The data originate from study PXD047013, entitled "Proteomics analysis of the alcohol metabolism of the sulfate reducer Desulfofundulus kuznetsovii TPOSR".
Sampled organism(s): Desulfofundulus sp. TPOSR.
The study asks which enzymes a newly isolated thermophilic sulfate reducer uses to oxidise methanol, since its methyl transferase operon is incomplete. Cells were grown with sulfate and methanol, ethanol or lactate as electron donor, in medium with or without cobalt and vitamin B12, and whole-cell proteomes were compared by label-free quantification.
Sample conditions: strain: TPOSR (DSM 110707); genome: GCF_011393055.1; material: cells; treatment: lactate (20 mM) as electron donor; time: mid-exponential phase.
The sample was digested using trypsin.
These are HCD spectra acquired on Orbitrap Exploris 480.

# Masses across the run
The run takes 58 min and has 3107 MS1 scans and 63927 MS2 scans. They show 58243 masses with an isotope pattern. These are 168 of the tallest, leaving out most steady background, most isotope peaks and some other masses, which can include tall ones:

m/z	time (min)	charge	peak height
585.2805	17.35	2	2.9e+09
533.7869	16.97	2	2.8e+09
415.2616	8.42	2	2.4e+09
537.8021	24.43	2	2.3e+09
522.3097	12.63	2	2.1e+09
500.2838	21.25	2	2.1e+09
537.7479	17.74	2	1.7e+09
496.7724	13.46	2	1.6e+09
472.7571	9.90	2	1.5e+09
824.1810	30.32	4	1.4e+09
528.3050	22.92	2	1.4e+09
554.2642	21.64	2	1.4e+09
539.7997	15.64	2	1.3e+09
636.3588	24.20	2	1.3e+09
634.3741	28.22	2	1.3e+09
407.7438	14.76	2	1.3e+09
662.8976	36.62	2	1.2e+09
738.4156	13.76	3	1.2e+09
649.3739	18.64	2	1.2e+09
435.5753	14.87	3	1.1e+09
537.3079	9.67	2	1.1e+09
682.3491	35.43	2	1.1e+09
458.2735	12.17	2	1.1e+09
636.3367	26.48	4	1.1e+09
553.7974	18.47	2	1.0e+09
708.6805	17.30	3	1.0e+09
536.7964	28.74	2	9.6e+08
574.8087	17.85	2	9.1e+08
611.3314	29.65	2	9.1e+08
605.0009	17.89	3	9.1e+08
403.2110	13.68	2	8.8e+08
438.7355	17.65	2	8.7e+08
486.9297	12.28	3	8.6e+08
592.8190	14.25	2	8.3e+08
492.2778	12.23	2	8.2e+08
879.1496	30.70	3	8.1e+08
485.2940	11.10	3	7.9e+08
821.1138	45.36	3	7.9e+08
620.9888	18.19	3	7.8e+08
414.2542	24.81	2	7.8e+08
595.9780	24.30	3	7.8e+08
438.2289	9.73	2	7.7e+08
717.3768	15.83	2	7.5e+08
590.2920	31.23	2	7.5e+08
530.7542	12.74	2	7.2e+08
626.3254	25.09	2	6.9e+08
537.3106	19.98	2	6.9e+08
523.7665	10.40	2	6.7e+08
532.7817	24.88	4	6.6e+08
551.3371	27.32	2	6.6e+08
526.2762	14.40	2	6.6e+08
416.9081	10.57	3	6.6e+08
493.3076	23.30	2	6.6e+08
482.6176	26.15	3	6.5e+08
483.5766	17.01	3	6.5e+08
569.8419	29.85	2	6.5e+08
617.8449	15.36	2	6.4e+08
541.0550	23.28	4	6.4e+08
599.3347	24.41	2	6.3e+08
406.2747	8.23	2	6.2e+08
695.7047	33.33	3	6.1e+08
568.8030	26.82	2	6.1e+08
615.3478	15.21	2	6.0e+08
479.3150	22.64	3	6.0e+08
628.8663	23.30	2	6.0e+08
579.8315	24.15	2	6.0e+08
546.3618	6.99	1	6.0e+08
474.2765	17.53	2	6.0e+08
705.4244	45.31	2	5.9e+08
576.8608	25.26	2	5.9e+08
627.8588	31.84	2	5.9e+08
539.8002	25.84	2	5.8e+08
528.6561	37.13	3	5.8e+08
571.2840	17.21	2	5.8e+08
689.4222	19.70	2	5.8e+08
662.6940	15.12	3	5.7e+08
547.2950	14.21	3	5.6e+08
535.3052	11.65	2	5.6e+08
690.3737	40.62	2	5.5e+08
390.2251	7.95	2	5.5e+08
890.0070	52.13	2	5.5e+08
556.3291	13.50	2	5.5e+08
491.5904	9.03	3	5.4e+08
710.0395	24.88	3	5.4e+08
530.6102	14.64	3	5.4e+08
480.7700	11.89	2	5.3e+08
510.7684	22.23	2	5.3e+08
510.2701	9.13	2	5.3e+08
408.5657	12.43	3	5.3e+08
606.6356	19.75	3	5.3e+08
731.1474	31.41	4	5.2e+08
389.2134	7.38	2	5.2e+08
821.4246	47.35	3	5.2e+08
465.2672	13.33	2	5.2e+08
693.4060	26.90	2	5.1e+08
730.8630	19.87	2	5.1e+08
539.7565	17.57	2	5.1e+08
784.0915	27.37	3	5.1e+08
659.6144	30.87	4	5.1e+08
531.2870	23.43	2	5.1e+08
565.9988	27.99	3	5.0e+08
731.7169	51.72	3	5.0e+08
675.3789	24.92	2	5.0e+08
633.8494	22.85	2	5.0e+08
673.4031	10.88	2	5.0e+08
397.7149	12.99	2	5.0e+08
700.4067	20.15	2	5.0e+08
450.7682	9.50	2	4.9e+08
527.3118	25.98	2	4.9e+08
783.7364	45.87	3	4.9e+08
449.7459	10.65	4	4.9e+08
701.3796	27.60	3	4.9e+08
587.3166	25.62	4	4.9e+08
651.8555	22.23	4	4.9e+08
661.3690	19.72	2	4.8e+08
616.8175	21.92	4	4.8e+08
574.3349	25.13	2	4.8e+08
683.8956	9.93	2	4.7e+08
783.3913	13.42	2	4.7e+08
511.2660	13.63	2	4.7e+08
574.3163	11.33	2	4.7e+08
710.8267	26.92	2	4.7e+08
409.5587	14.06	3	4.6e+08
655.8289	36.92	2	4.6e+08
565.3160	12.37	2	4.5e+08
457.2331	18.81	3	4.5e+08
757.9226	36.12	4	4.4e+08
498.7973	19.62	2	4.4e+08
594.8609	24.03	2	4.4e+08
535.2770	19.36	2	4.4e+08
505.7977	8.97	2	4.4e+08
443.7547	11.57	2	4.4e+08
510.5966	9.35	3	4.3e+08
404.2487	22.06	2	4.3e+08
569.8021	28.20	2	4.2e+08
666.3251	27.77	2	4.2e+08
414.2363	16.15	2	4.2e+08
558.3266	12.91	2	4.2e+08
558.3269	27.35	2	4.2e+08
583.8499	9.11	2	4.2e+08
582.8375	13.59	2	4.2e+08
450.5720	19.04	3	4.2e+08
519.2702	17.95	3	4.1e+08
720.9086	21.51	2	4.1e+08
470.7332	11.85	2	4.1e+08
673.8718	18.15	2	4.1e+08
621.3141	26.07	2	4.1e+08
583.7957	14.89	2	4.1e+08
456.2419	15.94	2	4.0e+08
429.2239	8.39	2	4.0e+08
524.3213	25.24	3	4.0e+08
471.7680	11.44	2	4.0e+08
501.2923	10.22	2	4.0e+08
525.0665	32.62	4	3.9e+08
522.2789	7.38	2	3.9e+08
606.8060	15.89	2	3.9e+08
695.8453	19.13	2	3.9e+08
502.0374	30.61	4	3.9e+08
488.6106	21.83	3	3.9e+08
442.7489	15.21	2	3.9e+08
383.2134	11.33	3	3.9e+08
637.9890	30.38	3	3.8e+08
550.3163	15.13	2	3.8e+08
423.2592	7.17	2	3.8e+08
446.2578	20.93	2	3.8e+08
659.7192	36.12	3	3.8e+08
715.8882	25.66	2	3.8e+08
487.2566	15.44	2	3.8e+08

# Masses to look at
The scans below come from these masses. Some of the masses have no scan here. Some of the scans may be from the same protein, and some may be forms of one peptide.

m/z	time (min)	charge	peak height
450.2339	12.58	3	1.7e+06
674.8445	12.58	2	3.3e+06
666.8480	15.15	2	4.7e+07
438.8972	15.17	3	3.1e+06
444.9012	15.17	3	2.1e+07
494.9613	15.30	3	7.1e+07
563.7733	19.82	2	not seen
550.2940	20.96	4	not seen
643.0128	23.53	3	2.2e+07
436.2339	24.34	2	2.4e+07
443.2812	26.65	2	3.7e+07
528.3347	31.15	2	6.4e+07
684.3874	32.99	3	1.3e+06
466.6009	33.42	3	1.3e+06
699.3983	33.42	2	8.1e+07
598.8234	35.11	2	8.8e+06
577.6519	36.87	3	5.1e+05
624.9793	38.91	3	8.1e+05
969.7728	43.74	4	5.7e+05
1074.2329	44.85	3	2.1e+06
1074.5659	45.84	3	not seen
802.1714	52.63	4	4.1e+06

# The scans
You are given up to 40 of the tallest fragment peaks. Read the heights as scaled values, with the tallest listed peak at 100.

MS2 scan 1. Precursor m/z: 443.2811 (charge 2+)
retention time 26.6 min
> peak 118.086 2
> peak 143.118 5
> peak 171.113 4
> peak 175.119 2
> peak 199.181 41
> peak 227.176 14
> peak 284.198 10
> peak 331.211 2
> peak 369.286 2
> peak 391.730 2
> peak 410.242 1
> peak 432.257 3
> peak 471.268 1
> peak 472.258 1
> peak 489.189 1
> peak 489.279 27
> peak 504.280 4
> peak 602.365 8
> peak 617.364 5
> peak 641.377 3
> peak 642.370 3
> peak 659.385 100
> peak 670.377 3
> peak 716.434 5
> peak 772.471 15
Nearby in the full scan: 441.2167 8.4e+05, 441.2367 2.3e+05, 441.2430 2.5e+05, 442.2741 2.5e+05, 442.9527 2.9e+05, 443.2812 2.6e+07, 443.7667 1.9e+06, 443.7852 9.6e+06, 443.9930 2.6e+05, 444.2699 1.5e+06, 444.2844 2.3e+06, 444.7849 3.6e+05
Peak assignments:
175.119,y1
331.211,y3
432.257,y4
489.279,y5
602.365,y6
659.385,y7
772.471,y8
227.176,b2
284.198,b3
471.268,y5-H2O
641.377,y7-H2O
199.181,a2
143.118,internal LG-CO
171.113,internal LG
Peptide matches:
  LLGLGTVGR - high, 99%

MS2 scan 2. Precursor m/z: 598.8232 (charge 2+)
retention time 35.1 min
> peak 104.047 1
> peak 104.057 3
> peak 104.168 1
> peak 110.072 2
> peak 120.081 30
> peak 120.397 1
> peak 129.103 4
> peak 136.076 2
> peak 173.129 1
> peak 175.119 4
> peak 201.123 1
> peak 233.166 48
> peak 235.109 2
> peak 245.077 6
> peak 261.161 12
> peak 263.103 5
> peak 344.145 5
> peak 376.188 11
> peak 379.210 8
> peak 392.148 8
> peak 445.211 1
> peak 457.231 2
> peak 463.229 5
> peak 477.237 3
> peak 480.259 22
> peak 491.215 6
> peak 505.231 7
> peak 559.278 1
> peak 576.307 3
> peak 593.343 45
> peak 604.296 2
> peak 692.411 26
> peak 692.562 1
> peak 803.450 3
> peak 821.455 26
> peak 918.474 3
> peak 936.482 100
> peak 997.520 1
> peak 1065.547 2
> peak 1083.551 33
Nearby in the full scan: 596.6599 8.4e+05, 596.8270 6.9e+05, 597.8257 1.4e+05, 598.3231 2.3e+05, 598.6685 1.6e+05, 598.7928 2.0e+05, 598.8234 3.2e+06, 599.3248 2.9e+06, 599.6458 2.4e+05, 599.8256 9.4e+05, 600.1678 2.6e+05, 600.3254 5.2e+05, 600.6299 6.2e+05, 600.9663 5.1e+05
Peak assignments:
175.119,y1
379.210,y3
480.259,y4
593.343,y5
692.411,y6
821.455,y7
936.482,y8
1083.551,y9
261.161,b2
376.188,b3
505.231,b4
604.296,b5
463.229,y4-NH3
803.450,y7-H2O
918.474,y8-H2O
1065.547,y9-H2O
233.166,a2
477.237,a4
576.307,a5
235.109,internal FD-CO
245.077,internal DE
263.103,internal FD
344.145,internal DEV
392.148,internal FDE
457.231,internal DEVI
491.215,internal FDEV
120.081,imm. F
Peptide matches:
  IFDEVITGFR - high, 99%

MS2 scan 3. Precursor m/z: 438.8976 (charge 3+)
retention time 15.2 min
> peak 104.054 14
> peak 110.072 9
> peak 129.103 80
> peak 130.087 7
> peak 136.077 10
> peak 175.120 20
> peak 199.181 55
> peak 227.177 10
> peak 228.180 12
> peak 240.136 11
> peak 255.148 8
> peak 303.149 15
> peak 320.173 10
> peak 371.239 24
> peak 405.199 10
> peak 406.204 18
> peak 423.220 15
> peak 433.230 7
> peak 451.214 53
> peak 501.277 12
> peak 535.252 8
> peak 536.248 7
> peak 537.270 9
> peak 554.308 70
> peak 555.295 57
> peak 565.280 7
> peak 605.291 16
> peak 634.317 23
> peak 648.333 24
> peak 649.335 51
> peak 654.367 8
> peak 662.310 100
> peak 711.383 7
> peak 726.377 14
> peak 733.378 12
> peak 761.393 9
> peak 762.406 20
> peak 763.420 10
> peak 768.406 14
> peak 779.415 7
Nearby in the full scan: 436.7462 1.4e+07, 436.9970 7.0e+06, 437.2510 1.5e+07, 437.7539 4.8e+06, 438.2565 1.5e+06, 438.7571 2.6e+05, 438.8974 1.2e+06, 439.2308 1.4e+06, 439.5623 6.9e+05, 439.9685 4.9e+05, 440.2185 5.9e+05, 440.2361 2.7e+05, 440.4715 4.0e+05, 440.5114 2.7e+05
Peak assignments:
175.120,y1
371.239,y3
554.308,y5
320.173,b2
451.214,b3
605.291,b5
303.149,b5²⁺
662.310,b6
423.220,a3
634.317,a6
104.054,imm. M
136.077,imm. Y
Peptide matches:
  RYMPGGVNS[-18.0106]PVR - fairly high, 85%

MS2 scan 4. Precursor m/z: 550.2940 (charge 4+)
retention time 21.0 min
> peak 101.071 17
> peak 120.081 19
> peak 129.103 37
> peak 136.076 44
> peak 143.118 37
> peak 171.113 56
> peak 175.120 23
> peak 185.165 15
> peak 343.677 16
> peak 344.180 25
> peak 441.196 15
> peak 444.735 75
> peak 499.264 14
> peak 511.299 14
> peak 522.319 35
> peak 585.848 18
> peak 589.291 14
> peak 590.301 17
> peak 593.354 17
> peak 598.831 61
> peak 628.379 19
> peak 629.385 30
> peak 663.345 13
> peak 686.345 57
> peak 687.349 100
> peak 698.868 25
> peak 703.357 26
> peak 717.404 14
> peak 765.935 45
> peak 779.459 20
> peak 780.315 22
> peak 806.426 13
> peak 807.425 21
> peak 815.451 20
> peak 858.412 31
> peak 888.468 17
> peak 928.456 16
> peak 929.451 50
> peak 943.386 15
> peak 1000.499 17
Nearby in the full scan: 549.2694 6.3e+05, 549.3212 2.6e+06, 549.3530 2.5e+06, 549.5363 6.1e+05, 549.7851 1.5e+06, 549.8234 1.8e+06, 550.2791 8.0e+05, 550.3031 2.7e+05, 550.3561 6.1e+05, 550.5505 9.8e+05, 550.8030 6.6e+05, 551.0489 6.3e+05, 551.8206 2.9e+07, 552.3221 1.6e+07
Peak assignments:
175.120,y1
598.831,y10²⁺
663.345,y11²⁺
698.868,y12²⁺
499.264,b4
703.357,b6
120.081,b2-NH3²⁺
101.071,imm. Q
Peptide matches:
  RVDQFGVAEPVIQQQGRDR - fairly high, 90%

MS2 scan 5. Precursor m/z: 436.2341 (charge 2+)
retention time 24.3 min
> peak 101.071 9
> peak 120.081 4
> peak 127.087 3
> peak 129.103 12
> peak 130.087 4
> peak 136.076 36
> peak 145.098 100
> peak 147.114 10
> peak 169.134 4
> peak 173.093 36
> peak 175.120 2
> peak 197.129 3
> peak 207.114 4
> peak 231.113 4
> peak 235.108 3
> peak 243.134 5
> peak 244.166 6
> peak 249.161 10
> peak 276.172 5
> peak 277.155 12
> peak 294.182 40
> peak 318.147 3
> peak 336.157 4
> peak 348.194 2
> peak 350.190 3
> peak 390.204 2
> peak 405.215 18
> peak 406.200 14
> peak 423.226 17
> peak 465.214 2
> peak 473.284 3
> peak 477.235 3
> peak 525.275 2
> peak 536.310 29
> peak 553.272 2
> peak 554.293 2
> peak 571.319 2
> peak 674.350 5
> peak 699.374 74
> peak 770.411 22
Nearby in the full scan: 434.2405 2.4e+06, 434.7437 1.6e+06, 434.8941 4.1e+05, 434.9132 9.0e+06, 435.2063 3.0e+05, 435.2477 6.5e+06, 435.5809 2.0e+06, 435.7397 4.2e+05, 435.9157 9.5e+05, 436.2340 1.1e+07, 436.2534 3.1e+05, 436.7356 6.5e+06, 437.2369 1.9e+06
Peak assignments:
147.114,y1
294.182,y2
423.226,y3
536.310,y4
699.374,y5
350.190,y5²⁺
770.411,y6
173.093,b2
336.157,b3
129.103,y1-H2O
130.087,y1-NH3
276.172,y2-H2O
277.155,y2-NH3
405.215,y3-H2O
406.200,y3-NH3
318.147,b3-H2O
145.098,a2
207.114,internal AY-CO
235.108,internal AY
243.134,internal LE
348.194,internal AYL
390.204,internal LEF
477.235,internal AYLE
553.272,internal YLEF
120.081,imm. F
136.076,imm. Y
Peptide matches:
  TAYLEFK - high, 99%

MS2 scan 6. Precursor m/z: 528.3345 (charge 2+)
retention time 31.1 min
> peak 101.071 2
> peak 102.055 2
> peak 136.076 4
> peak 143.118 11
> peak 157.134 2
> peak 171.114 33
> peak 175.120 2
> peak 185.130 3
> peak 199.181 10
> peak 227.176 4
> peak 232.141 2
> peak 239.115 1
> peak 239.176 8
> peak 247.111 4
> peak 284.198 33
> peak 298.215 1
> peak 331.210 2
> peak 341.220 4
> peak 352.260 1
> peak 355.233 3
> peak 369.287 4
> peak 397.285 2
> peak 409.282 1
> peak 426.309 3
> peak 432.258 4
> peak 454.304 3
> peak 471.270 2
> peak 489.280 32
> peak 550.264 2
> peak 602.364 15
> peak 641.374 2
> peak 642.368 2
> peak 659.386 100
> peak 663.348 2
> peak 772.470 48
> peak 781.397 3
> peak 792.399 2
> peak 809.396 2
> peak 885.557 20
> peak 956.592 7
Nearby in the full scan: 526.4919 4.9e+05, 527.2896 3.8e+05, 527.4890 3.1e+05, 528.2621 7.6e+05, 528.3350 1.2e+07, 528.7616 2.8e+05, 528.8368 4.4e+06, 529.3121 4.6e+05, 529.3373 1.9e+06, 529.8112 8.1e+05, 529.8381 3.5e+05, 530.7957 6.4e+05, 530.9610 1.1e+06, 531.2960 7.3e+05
Compared with scan 1, the neutral mass is about 170.11 Da heavier. Recurring here: scan 1's y1, y3, y4, y5, y6, y7 and y8. Shifted by that mass: that scan's b2 to 397.285 (b4 here), b3 to 454.304 (b5 here).
Peak assignments:
175.120,y1
232.141,y2
331.210,y3
432.258,y4
489.280,y5
602.364,y6
659.386,y7
772.470,y8
885.557,y9
956.592,y10
171.114,b2
284.198,b3
397.285,b4
454.304,b5
471.270,y5-H2O
641.374,y7-H2O
143.118,a2
369.287,a4
426.309,a5
157.134,internal AL-CO
185.130,internal AL
199.181,internal LL-CO
227.176,internal LL
298.215,internal ALL
341.220,internal LGLG
355.233,internal ALLG
Peptide matches:
  VALLGLGTVGR - high, 99%

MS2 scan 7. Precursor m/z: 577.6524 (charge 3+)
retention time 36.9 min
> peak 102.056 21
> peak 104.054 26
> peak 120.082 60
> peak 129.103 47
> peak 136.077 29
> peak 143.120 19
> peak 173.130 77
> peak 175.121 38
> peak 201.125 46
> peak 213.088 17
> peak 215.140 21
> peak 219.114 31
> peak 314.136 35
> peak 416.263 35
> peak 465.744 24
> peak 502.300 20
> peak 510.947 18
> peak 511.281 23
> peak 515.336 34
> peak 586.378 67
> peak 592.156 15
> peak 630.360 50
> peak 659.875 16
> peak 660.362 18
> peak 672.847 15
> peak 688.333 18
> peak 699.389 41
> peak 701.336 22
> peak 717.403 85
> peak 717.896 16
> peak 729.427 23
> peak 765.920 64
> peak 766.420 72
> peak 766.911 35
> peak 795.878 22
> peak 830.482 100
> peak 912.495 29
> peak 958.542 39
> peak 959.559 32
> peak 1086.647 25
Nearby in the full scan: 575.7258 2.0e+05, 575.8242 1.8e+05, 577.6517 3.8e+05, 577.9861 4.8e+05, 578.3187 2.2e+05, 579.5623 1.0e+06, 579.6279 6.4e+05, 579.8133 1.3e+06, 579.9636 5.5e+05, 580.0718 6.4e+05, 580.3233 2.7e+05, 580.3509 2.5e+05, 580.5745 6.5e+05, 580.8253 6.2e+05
Peak assignments:
175.121,y1
416.263,y3
515.336,y4
586.378,y5
717.403,y6
830.482,y7
958.542,y8
1086.647,y9
659.875,y11²⁺
765.920,y13²⁺
510.947,y13³⁺
201.125,b2
173.130,a2
213.088,internal PD
314.136,internal TPD
701.336,internal PDTMKQ
104.054,imm. M
511.281,y13³⁺ M+1
766.420,y13²⁺ M+1
Peptide matches:
  VTPDTMKQLMAVIQR - high, 99%

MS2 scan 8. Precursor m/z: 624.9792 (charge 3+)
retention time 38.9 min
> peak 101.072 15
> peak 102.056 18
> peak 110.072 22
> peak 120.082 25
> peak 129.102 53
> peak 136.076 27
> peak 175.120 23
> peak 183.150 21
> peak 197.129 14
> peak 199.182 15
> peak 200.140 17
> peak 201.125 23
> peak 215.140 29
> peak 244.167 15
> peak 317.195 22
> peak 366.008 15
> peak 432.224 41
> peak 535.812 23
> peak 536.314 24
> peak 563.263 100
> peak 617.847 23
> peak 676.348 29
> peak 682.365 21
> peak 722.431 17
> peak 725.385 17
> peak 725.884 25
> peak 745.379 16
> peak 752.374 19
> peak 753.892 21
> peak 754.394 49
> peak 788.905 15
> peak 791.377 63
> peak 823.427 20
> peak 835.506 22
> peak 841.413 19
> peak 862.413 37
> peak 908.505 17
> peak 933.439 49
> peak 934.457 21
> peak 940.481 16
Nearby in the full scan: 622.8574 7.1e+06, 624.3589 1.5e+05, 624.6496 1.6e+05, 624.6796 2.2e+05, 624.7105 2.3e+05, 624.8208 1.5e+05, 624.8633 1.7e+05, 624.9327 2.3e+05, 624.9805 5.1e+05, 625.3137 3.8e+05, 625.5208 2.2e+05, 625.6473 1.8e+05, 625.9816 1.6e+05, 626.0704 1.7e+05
Peak assignments:
175.120,y1
317.195,y3
432.224,y4
563.263,y5
676.348,y6
791.377,y7
862.413,y8
841.413,b10
940.481,b11
101.072,a2
102.056,imm. E
Peptide matches:
  GAGELPTGSAVAADIMDAAR - fairly high, 90%

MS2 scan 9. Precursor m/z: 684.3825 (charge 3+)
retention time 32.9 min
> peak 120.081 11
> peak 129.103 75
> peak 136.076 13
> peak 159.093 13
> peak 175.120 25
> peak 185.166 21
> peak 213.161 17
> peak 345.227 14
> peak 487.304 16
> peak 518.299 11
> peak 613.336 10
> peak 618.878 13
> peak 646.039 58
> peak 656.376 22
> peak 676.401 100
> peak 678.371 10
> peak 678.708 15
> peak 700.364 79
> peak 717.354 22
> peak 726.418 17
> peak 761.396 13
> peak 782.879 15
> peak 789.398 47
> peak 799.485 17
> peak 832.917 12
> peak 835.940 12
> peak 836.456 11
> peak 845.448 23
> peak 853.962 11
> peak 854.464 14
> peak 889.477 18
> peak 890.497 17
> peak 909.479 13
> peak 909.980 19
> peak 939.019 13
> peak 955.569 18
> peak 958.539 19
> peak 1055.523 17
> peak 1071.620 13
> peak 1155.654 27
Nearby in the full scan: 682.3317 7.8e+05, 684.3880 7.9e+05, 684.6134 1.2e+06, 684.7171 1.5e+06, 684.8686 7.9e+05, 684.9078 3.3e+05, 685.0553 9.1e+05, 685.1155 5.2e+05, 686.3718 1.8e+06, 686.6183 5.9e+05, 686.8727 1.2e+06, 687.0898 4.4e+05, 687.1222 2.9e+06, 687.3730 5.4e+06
Peak assignments:
175.120,y1
345.227,y3
700.364,y6
890.497,y16²⁺
646.039,y17³⁺
726.418,b6
618.878,b11²⁺
853.962,b15²⁺
889.477,b16²⁺
939.019,b17²⁺
845.448,b15-NH3²⁺
678.708,precursor-NH3³⁺
854.464,b15²⁺ M+1
Peptide matches:
  DRLIVEIAGRIDPEEAVR - fairly high, 90%
Probably mixed in: RPDGSYIKFDENAAVIIKDDKSPR, charge 4, m/z 684.36; its peaks: y4 487.304, y6 717.354, b7 789.398, y8 958.539, y9 1071.620

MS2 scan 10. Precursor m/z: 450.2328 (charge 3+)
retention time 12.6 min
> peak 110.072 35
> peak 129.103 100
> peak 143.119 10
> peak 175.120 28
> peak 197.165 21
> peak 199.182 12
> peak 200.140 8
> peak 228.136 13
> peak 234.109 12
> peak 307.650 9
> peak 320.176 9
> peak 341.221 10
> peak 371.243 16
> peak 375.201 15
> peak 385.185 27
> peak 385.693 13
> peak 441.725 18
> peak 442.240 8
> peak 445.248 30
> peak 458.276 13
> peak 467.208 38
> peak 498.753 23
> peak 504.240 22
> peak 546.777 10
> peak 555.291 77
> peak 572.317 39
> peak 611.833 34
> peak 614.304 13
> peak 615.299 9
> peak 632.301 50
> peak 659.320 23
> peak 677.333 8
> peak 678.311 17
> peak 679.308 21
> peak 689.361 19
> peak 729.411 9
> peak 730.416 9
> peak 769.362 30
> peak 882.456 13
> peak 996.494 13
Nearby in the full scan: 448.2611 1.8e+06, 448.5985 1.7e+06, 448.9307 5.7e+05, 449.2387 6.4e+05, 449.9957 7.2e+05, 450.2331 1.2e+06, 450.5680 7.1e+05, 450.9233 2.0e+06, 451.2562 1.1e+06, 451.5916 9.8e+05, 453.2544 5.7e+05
Relative to scan 3, this peptide measures about 34.01 Da heavier. Shared peaks include scan 3's b2, y1 and y3.
Peak assignments:
175.120,y1
371.243,y3
458.276,y4
572.317,y5
320.176,b2
467.208,b3
234.109,b3²⁺
678.311,b6
555.291,y5-NH3
Peptide matches:
  RYM[+15.9949]PGGVNSPVR - high, 99%
Probably mixed in: KILNLHQEAER, charge 3, m/z 450.92; its peaks: y3 375.201, y5 632.301, y6 769.362, y7 882.456, y8 996.494

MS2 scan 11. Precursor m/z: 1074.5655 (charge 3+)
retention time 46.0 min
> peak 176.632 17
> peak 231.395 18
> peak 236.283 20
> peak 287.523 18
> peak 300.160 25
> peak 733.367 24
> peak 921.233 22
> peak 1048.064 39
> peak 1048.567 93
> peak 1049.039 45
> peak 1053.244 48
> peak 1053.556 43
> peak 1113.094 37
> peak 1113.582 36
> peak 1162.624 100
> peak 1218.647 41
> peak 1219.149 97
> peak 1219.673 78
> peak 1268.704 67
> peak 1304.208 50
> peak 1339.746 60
Peak assignments:
1048.567,y20²⁺
1113.094,y21²⁺
1162.624,y22²⁺
1219.149,y23²⁺
1268.704,y24²⁺
1304.208,y25²⁺
1339.746,y26²⁺
300.160,internal DIA
Peptide matches:
  EGEDIAAVIVEPVAGN[+0.9840]MGVVPPREGFLEGLR - low, 40%

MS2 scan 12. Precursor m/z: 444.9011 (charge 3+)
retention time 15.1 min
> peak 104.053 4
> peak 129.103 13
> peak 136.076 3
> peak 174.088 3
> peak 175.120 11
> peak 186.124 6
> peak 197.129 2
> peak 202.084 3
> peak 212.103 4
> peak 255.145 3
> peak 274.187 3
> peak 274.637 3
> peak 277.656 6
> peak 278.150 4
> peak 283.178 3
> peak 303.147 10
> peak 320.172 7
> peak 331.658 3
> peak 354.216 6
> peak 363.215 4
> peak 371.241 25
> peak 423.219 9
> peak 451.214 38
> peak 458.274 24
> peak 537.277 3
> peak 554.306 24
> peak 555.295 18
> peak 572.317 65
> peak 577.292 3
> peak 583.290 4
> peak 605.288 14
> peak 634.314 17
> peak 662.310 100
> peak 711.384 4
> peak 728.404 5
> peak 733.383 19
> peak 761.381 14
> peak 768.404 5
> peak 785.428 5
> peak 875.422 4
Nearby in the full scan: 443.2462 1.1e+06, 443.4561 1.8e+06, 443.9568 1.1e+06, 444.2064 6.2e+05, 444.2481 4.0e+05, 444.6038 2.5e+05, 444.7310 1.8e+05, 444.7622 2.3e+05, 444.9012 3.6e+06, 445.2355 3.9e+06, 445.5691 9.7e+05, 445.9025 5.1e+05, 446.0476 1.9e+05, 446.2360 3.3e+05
Relative to scan 10, the neutral mass is about 16.00 Da lighter. The peaks in common include scan 10's b2, y1, y3, y4 and y5. Moved by the same mass: scan 10's b3 to 451.214, b6 to 662.310.
Peak assignments:
175.120,y1
274.187,y2
371.241,y3
186.124,y3²⁺
458.274,y4
572.317,y5
728.404,y7
785.428,y8
320.172,b2
451.214,b3
274.637,b4²⁺
605.288,b5
303.147,b5²⁺
662.310,b6
331.658,b6²⁺
761.381,b7
875.422,b8
354.216,y3-NH3
554.306,y5-H2O
555.295,y5-NH3
277.656,y5-H2O²⁺
278.150,y5-NH3²⁺
711.384,y7-NH3
768.404,y8-NH3
423.219,a3
577.292,a5
634.314,a6
733.383,a7
174.088,internal NS-CO
197.129,internal PV
202.084,internal NS
212.103,internal PGG
104.053,imm. M
136.076,imm. Y
Peptide matches:
  RYMPGGVNSPVR - high, 99%

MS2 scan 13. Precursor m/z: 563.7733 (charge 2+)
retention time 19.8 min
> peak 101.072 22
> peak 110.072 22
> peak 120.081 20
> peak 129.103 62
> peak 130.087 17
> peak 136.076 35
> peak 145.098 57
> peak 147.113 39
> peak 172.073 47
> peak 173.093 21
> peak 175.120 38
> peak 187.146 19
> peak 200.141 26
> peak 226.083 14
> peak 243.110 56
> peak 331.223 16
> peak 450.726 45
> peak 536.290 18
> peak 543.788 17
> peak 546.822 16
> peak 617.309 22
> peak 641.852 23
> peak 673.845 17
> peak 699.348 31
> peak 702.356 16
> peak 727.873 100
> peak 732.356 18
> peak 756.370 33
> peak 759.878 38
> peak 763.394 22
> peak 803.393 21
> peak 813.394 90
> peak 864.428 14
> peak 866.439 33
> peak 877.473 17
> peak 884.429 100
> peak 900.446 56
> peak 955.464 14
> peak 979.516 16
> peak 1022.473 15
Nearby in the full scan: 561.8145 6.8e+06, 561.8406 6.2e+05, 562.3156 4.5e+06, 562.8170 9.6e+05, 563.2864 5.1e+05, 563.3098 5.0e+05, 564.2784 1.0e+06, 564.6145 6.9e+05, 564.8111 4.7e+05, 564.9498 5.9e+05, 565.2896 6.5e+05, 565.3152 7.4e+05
Peak assignments:
175.120,y1
536.290,y4
699.348,y5
756.370,y6
813.394,y7
884.429,y8
955.464,y9
172.073,b2
243.110,b3
226.083,b3-NH3
120.081,imm. F
136.076,imm. Y
Peptide matches:
  NGAAGGYFVDR - fairly high, 90%

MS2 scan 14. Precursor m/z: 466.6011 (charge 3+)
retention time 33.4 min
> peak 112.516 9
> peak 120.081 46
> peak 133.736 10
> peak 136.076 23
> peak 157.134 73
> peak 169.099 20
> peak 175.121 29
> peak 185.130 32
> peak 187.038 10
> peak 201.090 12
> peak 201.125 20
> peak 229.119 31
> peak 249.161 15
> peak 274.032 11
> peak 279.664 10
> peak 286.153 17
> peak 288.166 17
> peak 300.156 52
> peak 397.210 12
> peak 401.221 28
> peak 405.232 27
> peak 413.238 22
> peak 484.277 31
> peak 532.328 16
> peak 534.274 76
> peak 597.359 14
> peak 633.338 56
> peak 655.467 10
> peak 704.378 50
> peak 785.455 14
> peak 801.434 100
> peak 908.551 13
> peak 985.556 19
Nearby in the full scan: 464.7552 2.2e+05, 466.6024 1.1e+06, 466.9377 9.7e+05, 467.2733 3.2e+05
Peak assignments:
175.121,y1
405.232,y3
534.274,y4
633.338,y5
704.378,y6
801.434,y7
401.221,y7²⁺
985.556,y9
185.130,b2
413.238,b4
484.277,b5
597.359,b6
157.134,a2
169.099,internal PA
201.090,internal EA
201.125,internal VE-CO
229.119,internal VE
300.156,internal VEA
397.210,internal PAVE
Peptide matches:
  AIVEALPAVEMVR - high, 99%

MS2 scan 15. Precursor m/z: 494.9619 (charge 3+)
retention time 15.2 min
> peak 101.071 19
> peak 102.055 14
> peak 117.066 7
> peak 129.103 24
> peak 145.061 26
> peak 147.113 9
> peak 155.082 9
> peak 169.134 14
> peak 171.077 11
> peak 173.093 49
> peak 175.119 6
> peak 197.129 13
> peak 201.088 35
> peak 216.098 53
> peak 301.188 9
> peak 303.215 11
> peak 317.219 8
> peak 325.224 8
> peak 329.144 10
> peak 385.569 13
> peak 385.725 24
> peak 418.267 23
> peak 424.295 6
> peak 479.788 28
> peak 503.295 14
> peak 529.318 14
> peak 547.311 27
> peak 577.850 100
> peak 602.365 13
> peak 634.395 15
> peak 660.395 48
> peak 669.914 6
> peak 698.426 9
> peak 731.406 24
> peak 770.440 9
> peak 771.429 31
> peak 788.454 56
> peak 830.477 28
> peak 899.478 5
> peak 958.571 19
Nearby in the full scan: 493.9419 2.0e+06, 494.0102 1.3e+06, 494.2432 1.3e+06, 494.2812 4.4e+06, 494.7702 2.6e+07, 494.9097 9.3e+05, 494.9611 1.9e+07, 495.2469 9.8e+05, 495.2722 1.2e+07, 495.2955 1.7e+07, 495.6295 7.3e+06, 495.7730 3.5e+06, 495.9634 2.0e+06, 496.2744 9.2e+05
Peak assignments:
175.119,y1
303.215,y2
503.295,y4
602.365,y5
731.406,y6
830.477,y7
958.571,y8
479.788,y8²⁺
529.318,y9²⁺
577.850,y10²⁺
634.395,y11²⁺
669.914,y12²⁺
698.426,y13²⁺
145.061,b2
216.098,b3
117.066,a2
169.134,internal PV-CO
197.129,internal PV
325.224,internal PVK
424.295,internal PVKV
102.055,imm. E
Peptide matches:
  SGALPVKVEVAEKR - high, 99%
Probably mixed in: AEQLETGLK, charge 2, m/z 494.77; its peaks: y1 147.113, b2 201.088, y3 317.219, b3 329.144, y4 418.267, y5 547.311, y6 660.395, y7 788.454

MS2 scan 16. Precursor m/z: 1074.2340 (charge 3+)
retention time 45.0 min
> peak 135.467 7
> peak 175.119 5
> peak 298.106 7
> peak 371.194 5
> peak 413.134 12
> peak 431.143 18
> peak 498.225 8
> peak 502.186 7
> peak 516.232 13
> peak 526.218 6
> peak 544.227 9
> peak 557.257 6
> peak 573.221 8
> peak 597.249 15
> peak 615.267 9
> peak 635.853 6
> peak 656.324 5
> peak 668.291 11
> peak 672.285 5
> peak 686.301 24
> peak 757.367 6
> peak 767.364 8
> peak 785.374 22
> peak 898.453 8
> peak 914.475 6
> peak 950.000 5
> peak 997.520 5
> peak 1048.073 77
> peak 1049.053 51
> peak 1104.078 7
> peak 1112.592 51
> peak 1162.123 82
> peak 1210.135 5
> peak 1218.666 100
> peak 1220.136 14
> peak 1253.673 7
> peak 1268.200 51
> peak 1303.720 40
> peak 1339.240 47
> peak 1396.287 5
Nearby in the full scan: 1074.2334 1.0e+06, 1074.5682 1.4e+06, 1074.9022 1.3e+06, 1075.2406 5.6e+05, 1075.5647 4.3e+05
Peak assignments:
175.119,y1
635.853,y11²⁺
914.475,y17²⁺
950.000,y18²⁺
1048.073,y20²⁺
1112.592,y21²⁺
1162.123,y22²⁺
1218.666,y23²⁺
1268.200,y24²⁺
1303.720,y25²⁺
1339.240,y26²⁺
431.143,b4
544.227,b5
615.267,b6
686.301,b7
785.374,b8
898.453,b9
997.520,b10
1253.673,y11-NH3
1104.078,y21-NH3²⁺
1210.135,y23-NH3²⁺
298.106,b3-H2O
413.134,b4-H2O
526.218,b5-H2O
597.249,b6-H2O
668.291,b7-H2O
767.364,b8-H2O
516.232,a5
371.194,internal DIAA
Peptide matches:
  EGEDIAAVIVEPVAGNMGVVPPREGFLEGLR - fairly high, 90%

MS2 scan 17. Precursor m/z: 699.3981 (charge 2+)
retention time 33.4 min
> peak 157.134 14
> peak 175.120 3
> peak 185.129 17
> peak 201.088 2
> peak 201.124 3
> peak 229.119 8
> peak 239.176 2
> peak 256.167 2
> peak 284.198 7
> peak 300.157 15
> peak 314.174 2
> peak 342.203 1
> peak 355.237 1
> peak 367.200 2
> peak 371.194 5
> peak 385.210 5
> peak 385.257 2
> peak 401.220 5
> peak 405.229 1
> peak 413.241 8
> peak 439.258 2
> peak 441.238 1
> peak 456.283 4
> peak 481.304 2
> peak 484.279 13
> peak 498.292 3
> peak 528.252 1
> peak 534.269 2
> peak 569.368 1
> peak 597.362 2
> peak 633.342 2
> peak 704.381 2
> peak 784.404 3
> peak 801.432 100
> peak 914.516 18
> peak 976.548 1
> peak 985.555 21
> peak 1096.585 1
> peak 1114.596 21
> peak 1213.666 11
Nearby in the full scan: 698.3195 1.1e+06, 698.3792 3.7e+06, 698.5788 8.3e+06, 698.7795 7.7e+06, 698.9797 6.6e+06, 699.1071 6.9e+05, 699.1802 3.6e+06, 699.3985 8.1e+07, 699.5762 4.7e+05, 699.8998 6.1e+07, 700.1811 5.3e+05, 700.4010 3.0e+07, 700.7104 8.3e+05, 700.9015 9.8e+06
Same neutral mass as scan 14, in a different charge state and at about the same time. Shared peaks include that scan's y1, y3, y4, y5, y6, y7, y7²⁺ and y9.
Peak assignments:
175.120,y1
405.229,y3
534.269,y4
633.342,y5
704.381,y6
801.432,y7
401.220,y7²⁺
914.516,y8
985.555,y9
1114.596,y10
1213.666,y11
185.129,b2
284.198,b3
413.241,b4
484.279,b5
597.362,b6
784.404,y7-NH3
1096.585,y10-H2O
157.134,a2
456.283,a5
569.368,a6
201.088,internal EA
201.124,internal VE-CO
229.119,internal VE
300.157,internal VEA
314.174,internal EAL
342.203,internal IVE
528.252,internal PAVEM
Peptide matches:
  AIVEALPAVEMVR - high, 99%

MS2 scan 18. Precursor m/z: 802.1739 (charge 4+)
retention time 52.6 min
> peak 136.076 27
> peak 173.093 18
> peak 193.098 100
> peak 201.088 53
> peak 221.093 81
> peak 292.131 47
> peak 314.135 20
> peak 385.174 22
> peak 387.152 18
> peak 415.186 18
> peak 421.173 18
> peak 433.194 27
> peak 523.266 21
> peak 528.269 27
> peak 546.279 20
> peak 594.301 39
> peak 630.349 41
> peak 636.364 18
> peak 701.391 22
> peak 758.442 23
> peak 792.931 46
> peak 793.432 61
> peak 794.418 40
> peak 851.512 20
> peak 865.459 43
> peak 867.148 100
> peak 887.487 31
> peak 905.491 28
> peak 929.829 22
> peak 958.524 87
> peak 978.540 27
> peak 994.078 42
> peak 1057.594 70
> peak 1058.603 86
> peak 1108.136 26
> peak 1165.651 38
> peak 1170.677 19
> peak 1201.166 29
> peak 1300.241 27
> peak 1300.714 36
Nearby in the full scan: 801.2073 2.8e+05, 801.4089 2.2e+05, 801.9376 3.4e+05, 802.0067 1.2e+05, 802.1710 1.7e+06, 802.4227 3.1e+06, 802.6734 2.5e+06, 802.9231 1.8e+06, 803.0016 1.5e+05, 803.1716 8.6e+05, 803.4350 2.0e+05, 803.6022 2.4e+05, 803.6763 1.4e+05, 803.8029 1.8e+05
Peak assignments:
523.266,y4
594.301,y5
794.418,y7
865.459,y8
978.540,y9
851.512,y16²⁺
994.078,y19²⁺
1058.603,y20²⁺
1108.136,y21²⁺
1165.651,y22²⁺
1201.166,y23²⁺
867.148,y25³⁺
905.491,y26³⁺
221.093,b2
292.131,b3
421.173,b4
193.098,a2
173.093,internal TA
201.088,internal AE
314.135,internal DPT
385.174,internal ADPT
387.152,internal AEAD
415.186,internal ADVE
136.076,imm. Y
Peptide matches:
  GYAEADPTADVEGLDAARKLAILASIAFNSR - high, 99%

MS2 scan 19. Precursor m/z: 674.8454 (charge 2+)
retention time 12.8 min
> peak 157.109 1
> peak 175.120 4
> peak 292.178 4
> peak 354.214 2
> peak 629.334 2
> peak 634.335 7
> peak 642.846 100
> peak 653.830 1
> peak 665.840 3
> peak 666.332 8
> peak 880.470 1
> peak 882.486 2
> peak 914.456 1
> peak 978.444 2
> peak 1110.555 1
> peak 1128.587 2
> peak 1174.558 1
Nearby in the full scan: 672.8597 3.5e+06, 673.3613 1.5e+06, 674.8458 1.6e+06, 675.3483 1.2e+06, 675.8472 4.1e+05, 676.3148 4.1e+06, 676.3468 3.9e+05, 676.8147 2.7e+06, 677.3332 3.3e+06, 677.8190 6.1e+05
Peak assignments:
175.120,y1
882.486,y9
978.444,b9
1174.558,b11
157.109,y1-H2O
354.214,y3-NH3
1128.587,y11-CH4SO
292.178,a2
642.846,precursor-CH4SO²⁺
665.840,precursor-H2O²⁺
666.332,precursor-NH3²⁺
Peptide matches:
  RYM[+15.9949]PGGVNSPVR - fairly high, 90%

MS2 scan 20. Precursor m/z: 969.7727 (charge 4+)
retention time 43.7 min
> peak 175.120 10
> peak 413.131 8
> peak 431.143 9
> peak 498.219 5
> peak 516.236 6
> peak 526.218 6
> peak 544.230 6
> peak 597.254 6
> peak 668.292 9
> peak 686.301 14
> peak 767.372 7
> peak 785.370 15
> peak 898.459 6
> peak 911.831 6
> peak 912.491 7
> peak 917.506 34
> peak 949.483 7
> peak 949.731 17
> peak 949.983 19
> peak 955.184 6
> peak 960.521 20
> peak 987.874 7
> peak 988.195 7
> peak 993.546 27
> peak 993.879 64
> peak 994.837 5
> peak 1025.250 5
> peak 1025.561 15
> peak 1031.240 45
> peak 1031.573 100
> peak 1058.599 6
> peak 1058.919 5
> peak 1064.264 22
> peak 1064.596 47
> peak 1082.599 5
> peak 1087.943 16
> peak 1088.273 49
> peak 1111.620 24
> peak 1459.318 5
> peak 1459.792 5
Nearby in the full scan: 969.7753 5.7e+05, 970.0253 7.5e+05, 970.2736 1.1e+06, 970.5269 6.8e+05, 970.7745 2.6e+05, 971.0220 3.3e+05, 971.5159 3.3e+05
Relative to scan 16, the neutral mass is about 655.38 Da heavier. Shared peaks include that scan's b4, b5, b7, b8, b9 and y1.
Peak assignments:
175.120,y1
917.506,y25³⁺
960.521,y26³⁺
993.546,y27³⁺
1031.240,y28³⁺
1064.264,y29³⁺
1087.943,y30³⁺
1111.620,y31³⁺
431.143,b4
544.230,b5
686.301,b7
785.370,b8
898.459,b9
1082.599,y19-NH3²⁺
413.131,b4-H2O
526.218,b5-H2O
597.254,b6-H2O
668.292,b7-H2O
516.236,a5
993.879,y27³⁺ M+1
1031.573,y28³⁺ M+1
1064.596,y29³⁺ M+1
1088.273,y30³⁺ M+1
Peptide matches:
  EGEDIAAVIVEPVAGNMGVVPPREGFLEGLREITRR - fairly high, 90%

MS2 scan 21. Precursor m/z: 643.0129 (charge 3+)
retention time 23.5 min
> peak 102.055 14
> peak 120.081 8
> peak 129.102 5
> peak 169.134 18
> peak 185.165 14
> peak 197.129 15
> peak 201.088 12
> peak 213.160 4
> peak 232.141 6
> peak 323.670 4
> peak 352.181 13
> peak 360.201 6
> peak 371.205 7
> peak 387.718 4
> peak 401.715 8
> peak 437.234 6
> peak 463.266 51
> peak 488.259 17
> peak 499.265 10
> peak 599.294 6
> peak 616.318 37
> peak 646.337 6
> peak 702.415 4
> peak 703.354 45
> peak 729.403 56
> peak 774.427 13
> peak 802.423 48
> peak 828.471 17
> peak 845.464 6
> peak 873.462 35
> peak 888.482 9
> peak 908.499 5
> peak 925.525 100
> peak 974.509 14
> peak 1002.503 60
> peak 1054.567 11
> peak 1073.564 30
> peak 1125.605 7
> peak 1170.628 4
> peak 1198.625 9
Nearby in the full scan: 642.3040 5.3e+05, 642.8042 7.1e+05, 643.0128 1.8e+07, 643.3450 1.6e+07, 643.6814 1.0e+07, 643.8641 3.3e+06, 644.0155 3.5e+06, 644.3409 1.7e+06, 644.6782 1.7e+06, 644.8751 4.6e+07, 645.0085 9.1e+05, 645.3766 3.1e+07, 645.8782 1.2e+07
Compared with scan 4, the neutral mass is about 271.13 Da lighter. The peaks in common include that scan's b4 and b6. Moved by the same mass, divided by the ion's charge: that scan's y10²⁺ to 463.266 (y8²⁺ here).
Peak assignments:
232.141,y2
360.201,y3
488.259,y4
616.318,y5
729.403,y6
828.471,y7
925.525,y8
463.266,y8²⁺
1054.567,y9
1125.605,y10
371.205,b3
499.265,b4
646.337,b5
323.670,b5²⁺
703.354,b6
352.181,b6²⁺
802.423,b7
401.715,b7²⁺
873.462,b8
437.234,b8²⁺
1002.503,b9
1198.625,b11
599.294,y5-NH3
908.499,y8-NH3
120.081,b2-NH3²⁺
774.427,a7
845.464,a8
974.509,a9
1170.628,a11
169.134,internal PV-CO
185.165,internal VI-CO
197.129,internal PV
201.088,internal AE
213.160,internal VI
102.055,imm. E
Peptide matches:
  RVDQFGVAEPVIQQQGR - high, 99%

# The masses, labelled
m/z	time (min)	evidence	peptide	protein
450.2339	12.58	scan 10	RYM[+15.9949]PGGVNSPVR	hemL
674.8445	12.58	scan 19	RYM[+15.9949]PGGVNSPVR	hemL
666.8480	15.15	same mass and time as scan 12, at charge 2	RYMPGGVNSPVR	hemL
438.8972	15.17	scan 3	RYMPGGVNS[-18.0106]PVR	hemL
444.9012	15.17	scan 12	RYMPGGVNSPVR	hemL
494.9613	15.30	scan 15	SGALPVKVEVAEKR	secD
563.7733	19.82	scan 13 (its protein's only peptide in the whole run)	NGAAGGYFVDR	FlgN protein (A0A1M6K1K1) (rests on one peptide)
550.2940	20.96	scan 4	RVDQFGVAEPVIQQQGRDR	secD
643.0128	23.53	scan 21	RVDQFGVAEPVIQQQGR	secD
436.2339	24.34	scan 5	TAYLEFK	secD
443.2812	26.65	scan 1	LLGLGTVGR	Homoserine dehydrogenase (A0A1M6MCQ2)
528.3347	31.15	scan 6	VALLGLGTVGR	Homoserine dehydrogenase (A0A1M6MCQ2)
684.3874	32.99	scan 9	DRLIVEIAGRIDPEEAVR	secD
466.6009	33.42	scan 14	AIVEALPAVEMVR	hemL
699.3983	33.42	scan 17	AIVEALPAVEMVR	hemL
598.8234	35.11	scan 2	IFDEVITGFR	hemL
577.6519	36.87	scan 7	VTPDTMKQLMAVIQR	secD
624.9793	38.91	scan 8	GAGELPTGSAVAADIMDAAR	Homoserine dehydrogenase (A0A1M6MCQ2)
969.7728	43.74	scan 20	EGEDIAAVIVEPVAGNMGVVPPREGFLEGLREITRR	hemL
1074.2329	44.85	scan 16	EGEDIAAVIVEPVAGNMGVVPPREGFLEGLR	hemL
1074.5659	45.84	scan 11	EGEDIAAVIVEPVAGN[+0.9840]MGVVPPREGFLEGLR (only a guess)	hemL, if the peptide is right
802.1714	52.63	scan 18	GYAEADPTADVEGLDAARKLAILASIAFNSR	Homoserine dehydrogenase (A0A1M6MCQ2)

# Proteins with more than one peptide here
- Scans 1, 6, 8 and 18: 4 peptides of Homoserine dehydrogenase (SAMN02745219_03400, A0A1M6MCQ2, Desulfofundulus thermosubterraneus). These scans cover residues 7-17, 188-218 and 301-320 of its 429 residues.
- Scans 2, 3, 10, 12, 14, 16, 17, 19 and 20: 5 peptides of Glutamate-1-semialdehyde 2,1-aminomutase (hemL, A0A1M6L7K0, Desulfofundulus thermosubterraneus). These scans cover residues 15-26, 100-112, 196-231 and 237-246 of its 430 residues. Scan 11 may belong here too.
- Scans 4, 5, 7, 9, 15 and 21: 6 peptides of Protein translocase subunit SecD (secD, A0A1M6H7R8, Desulfofundulus thermosubterraneus). These scans cover residues 68-117, 122-128 and 224-237 of its 415 residues.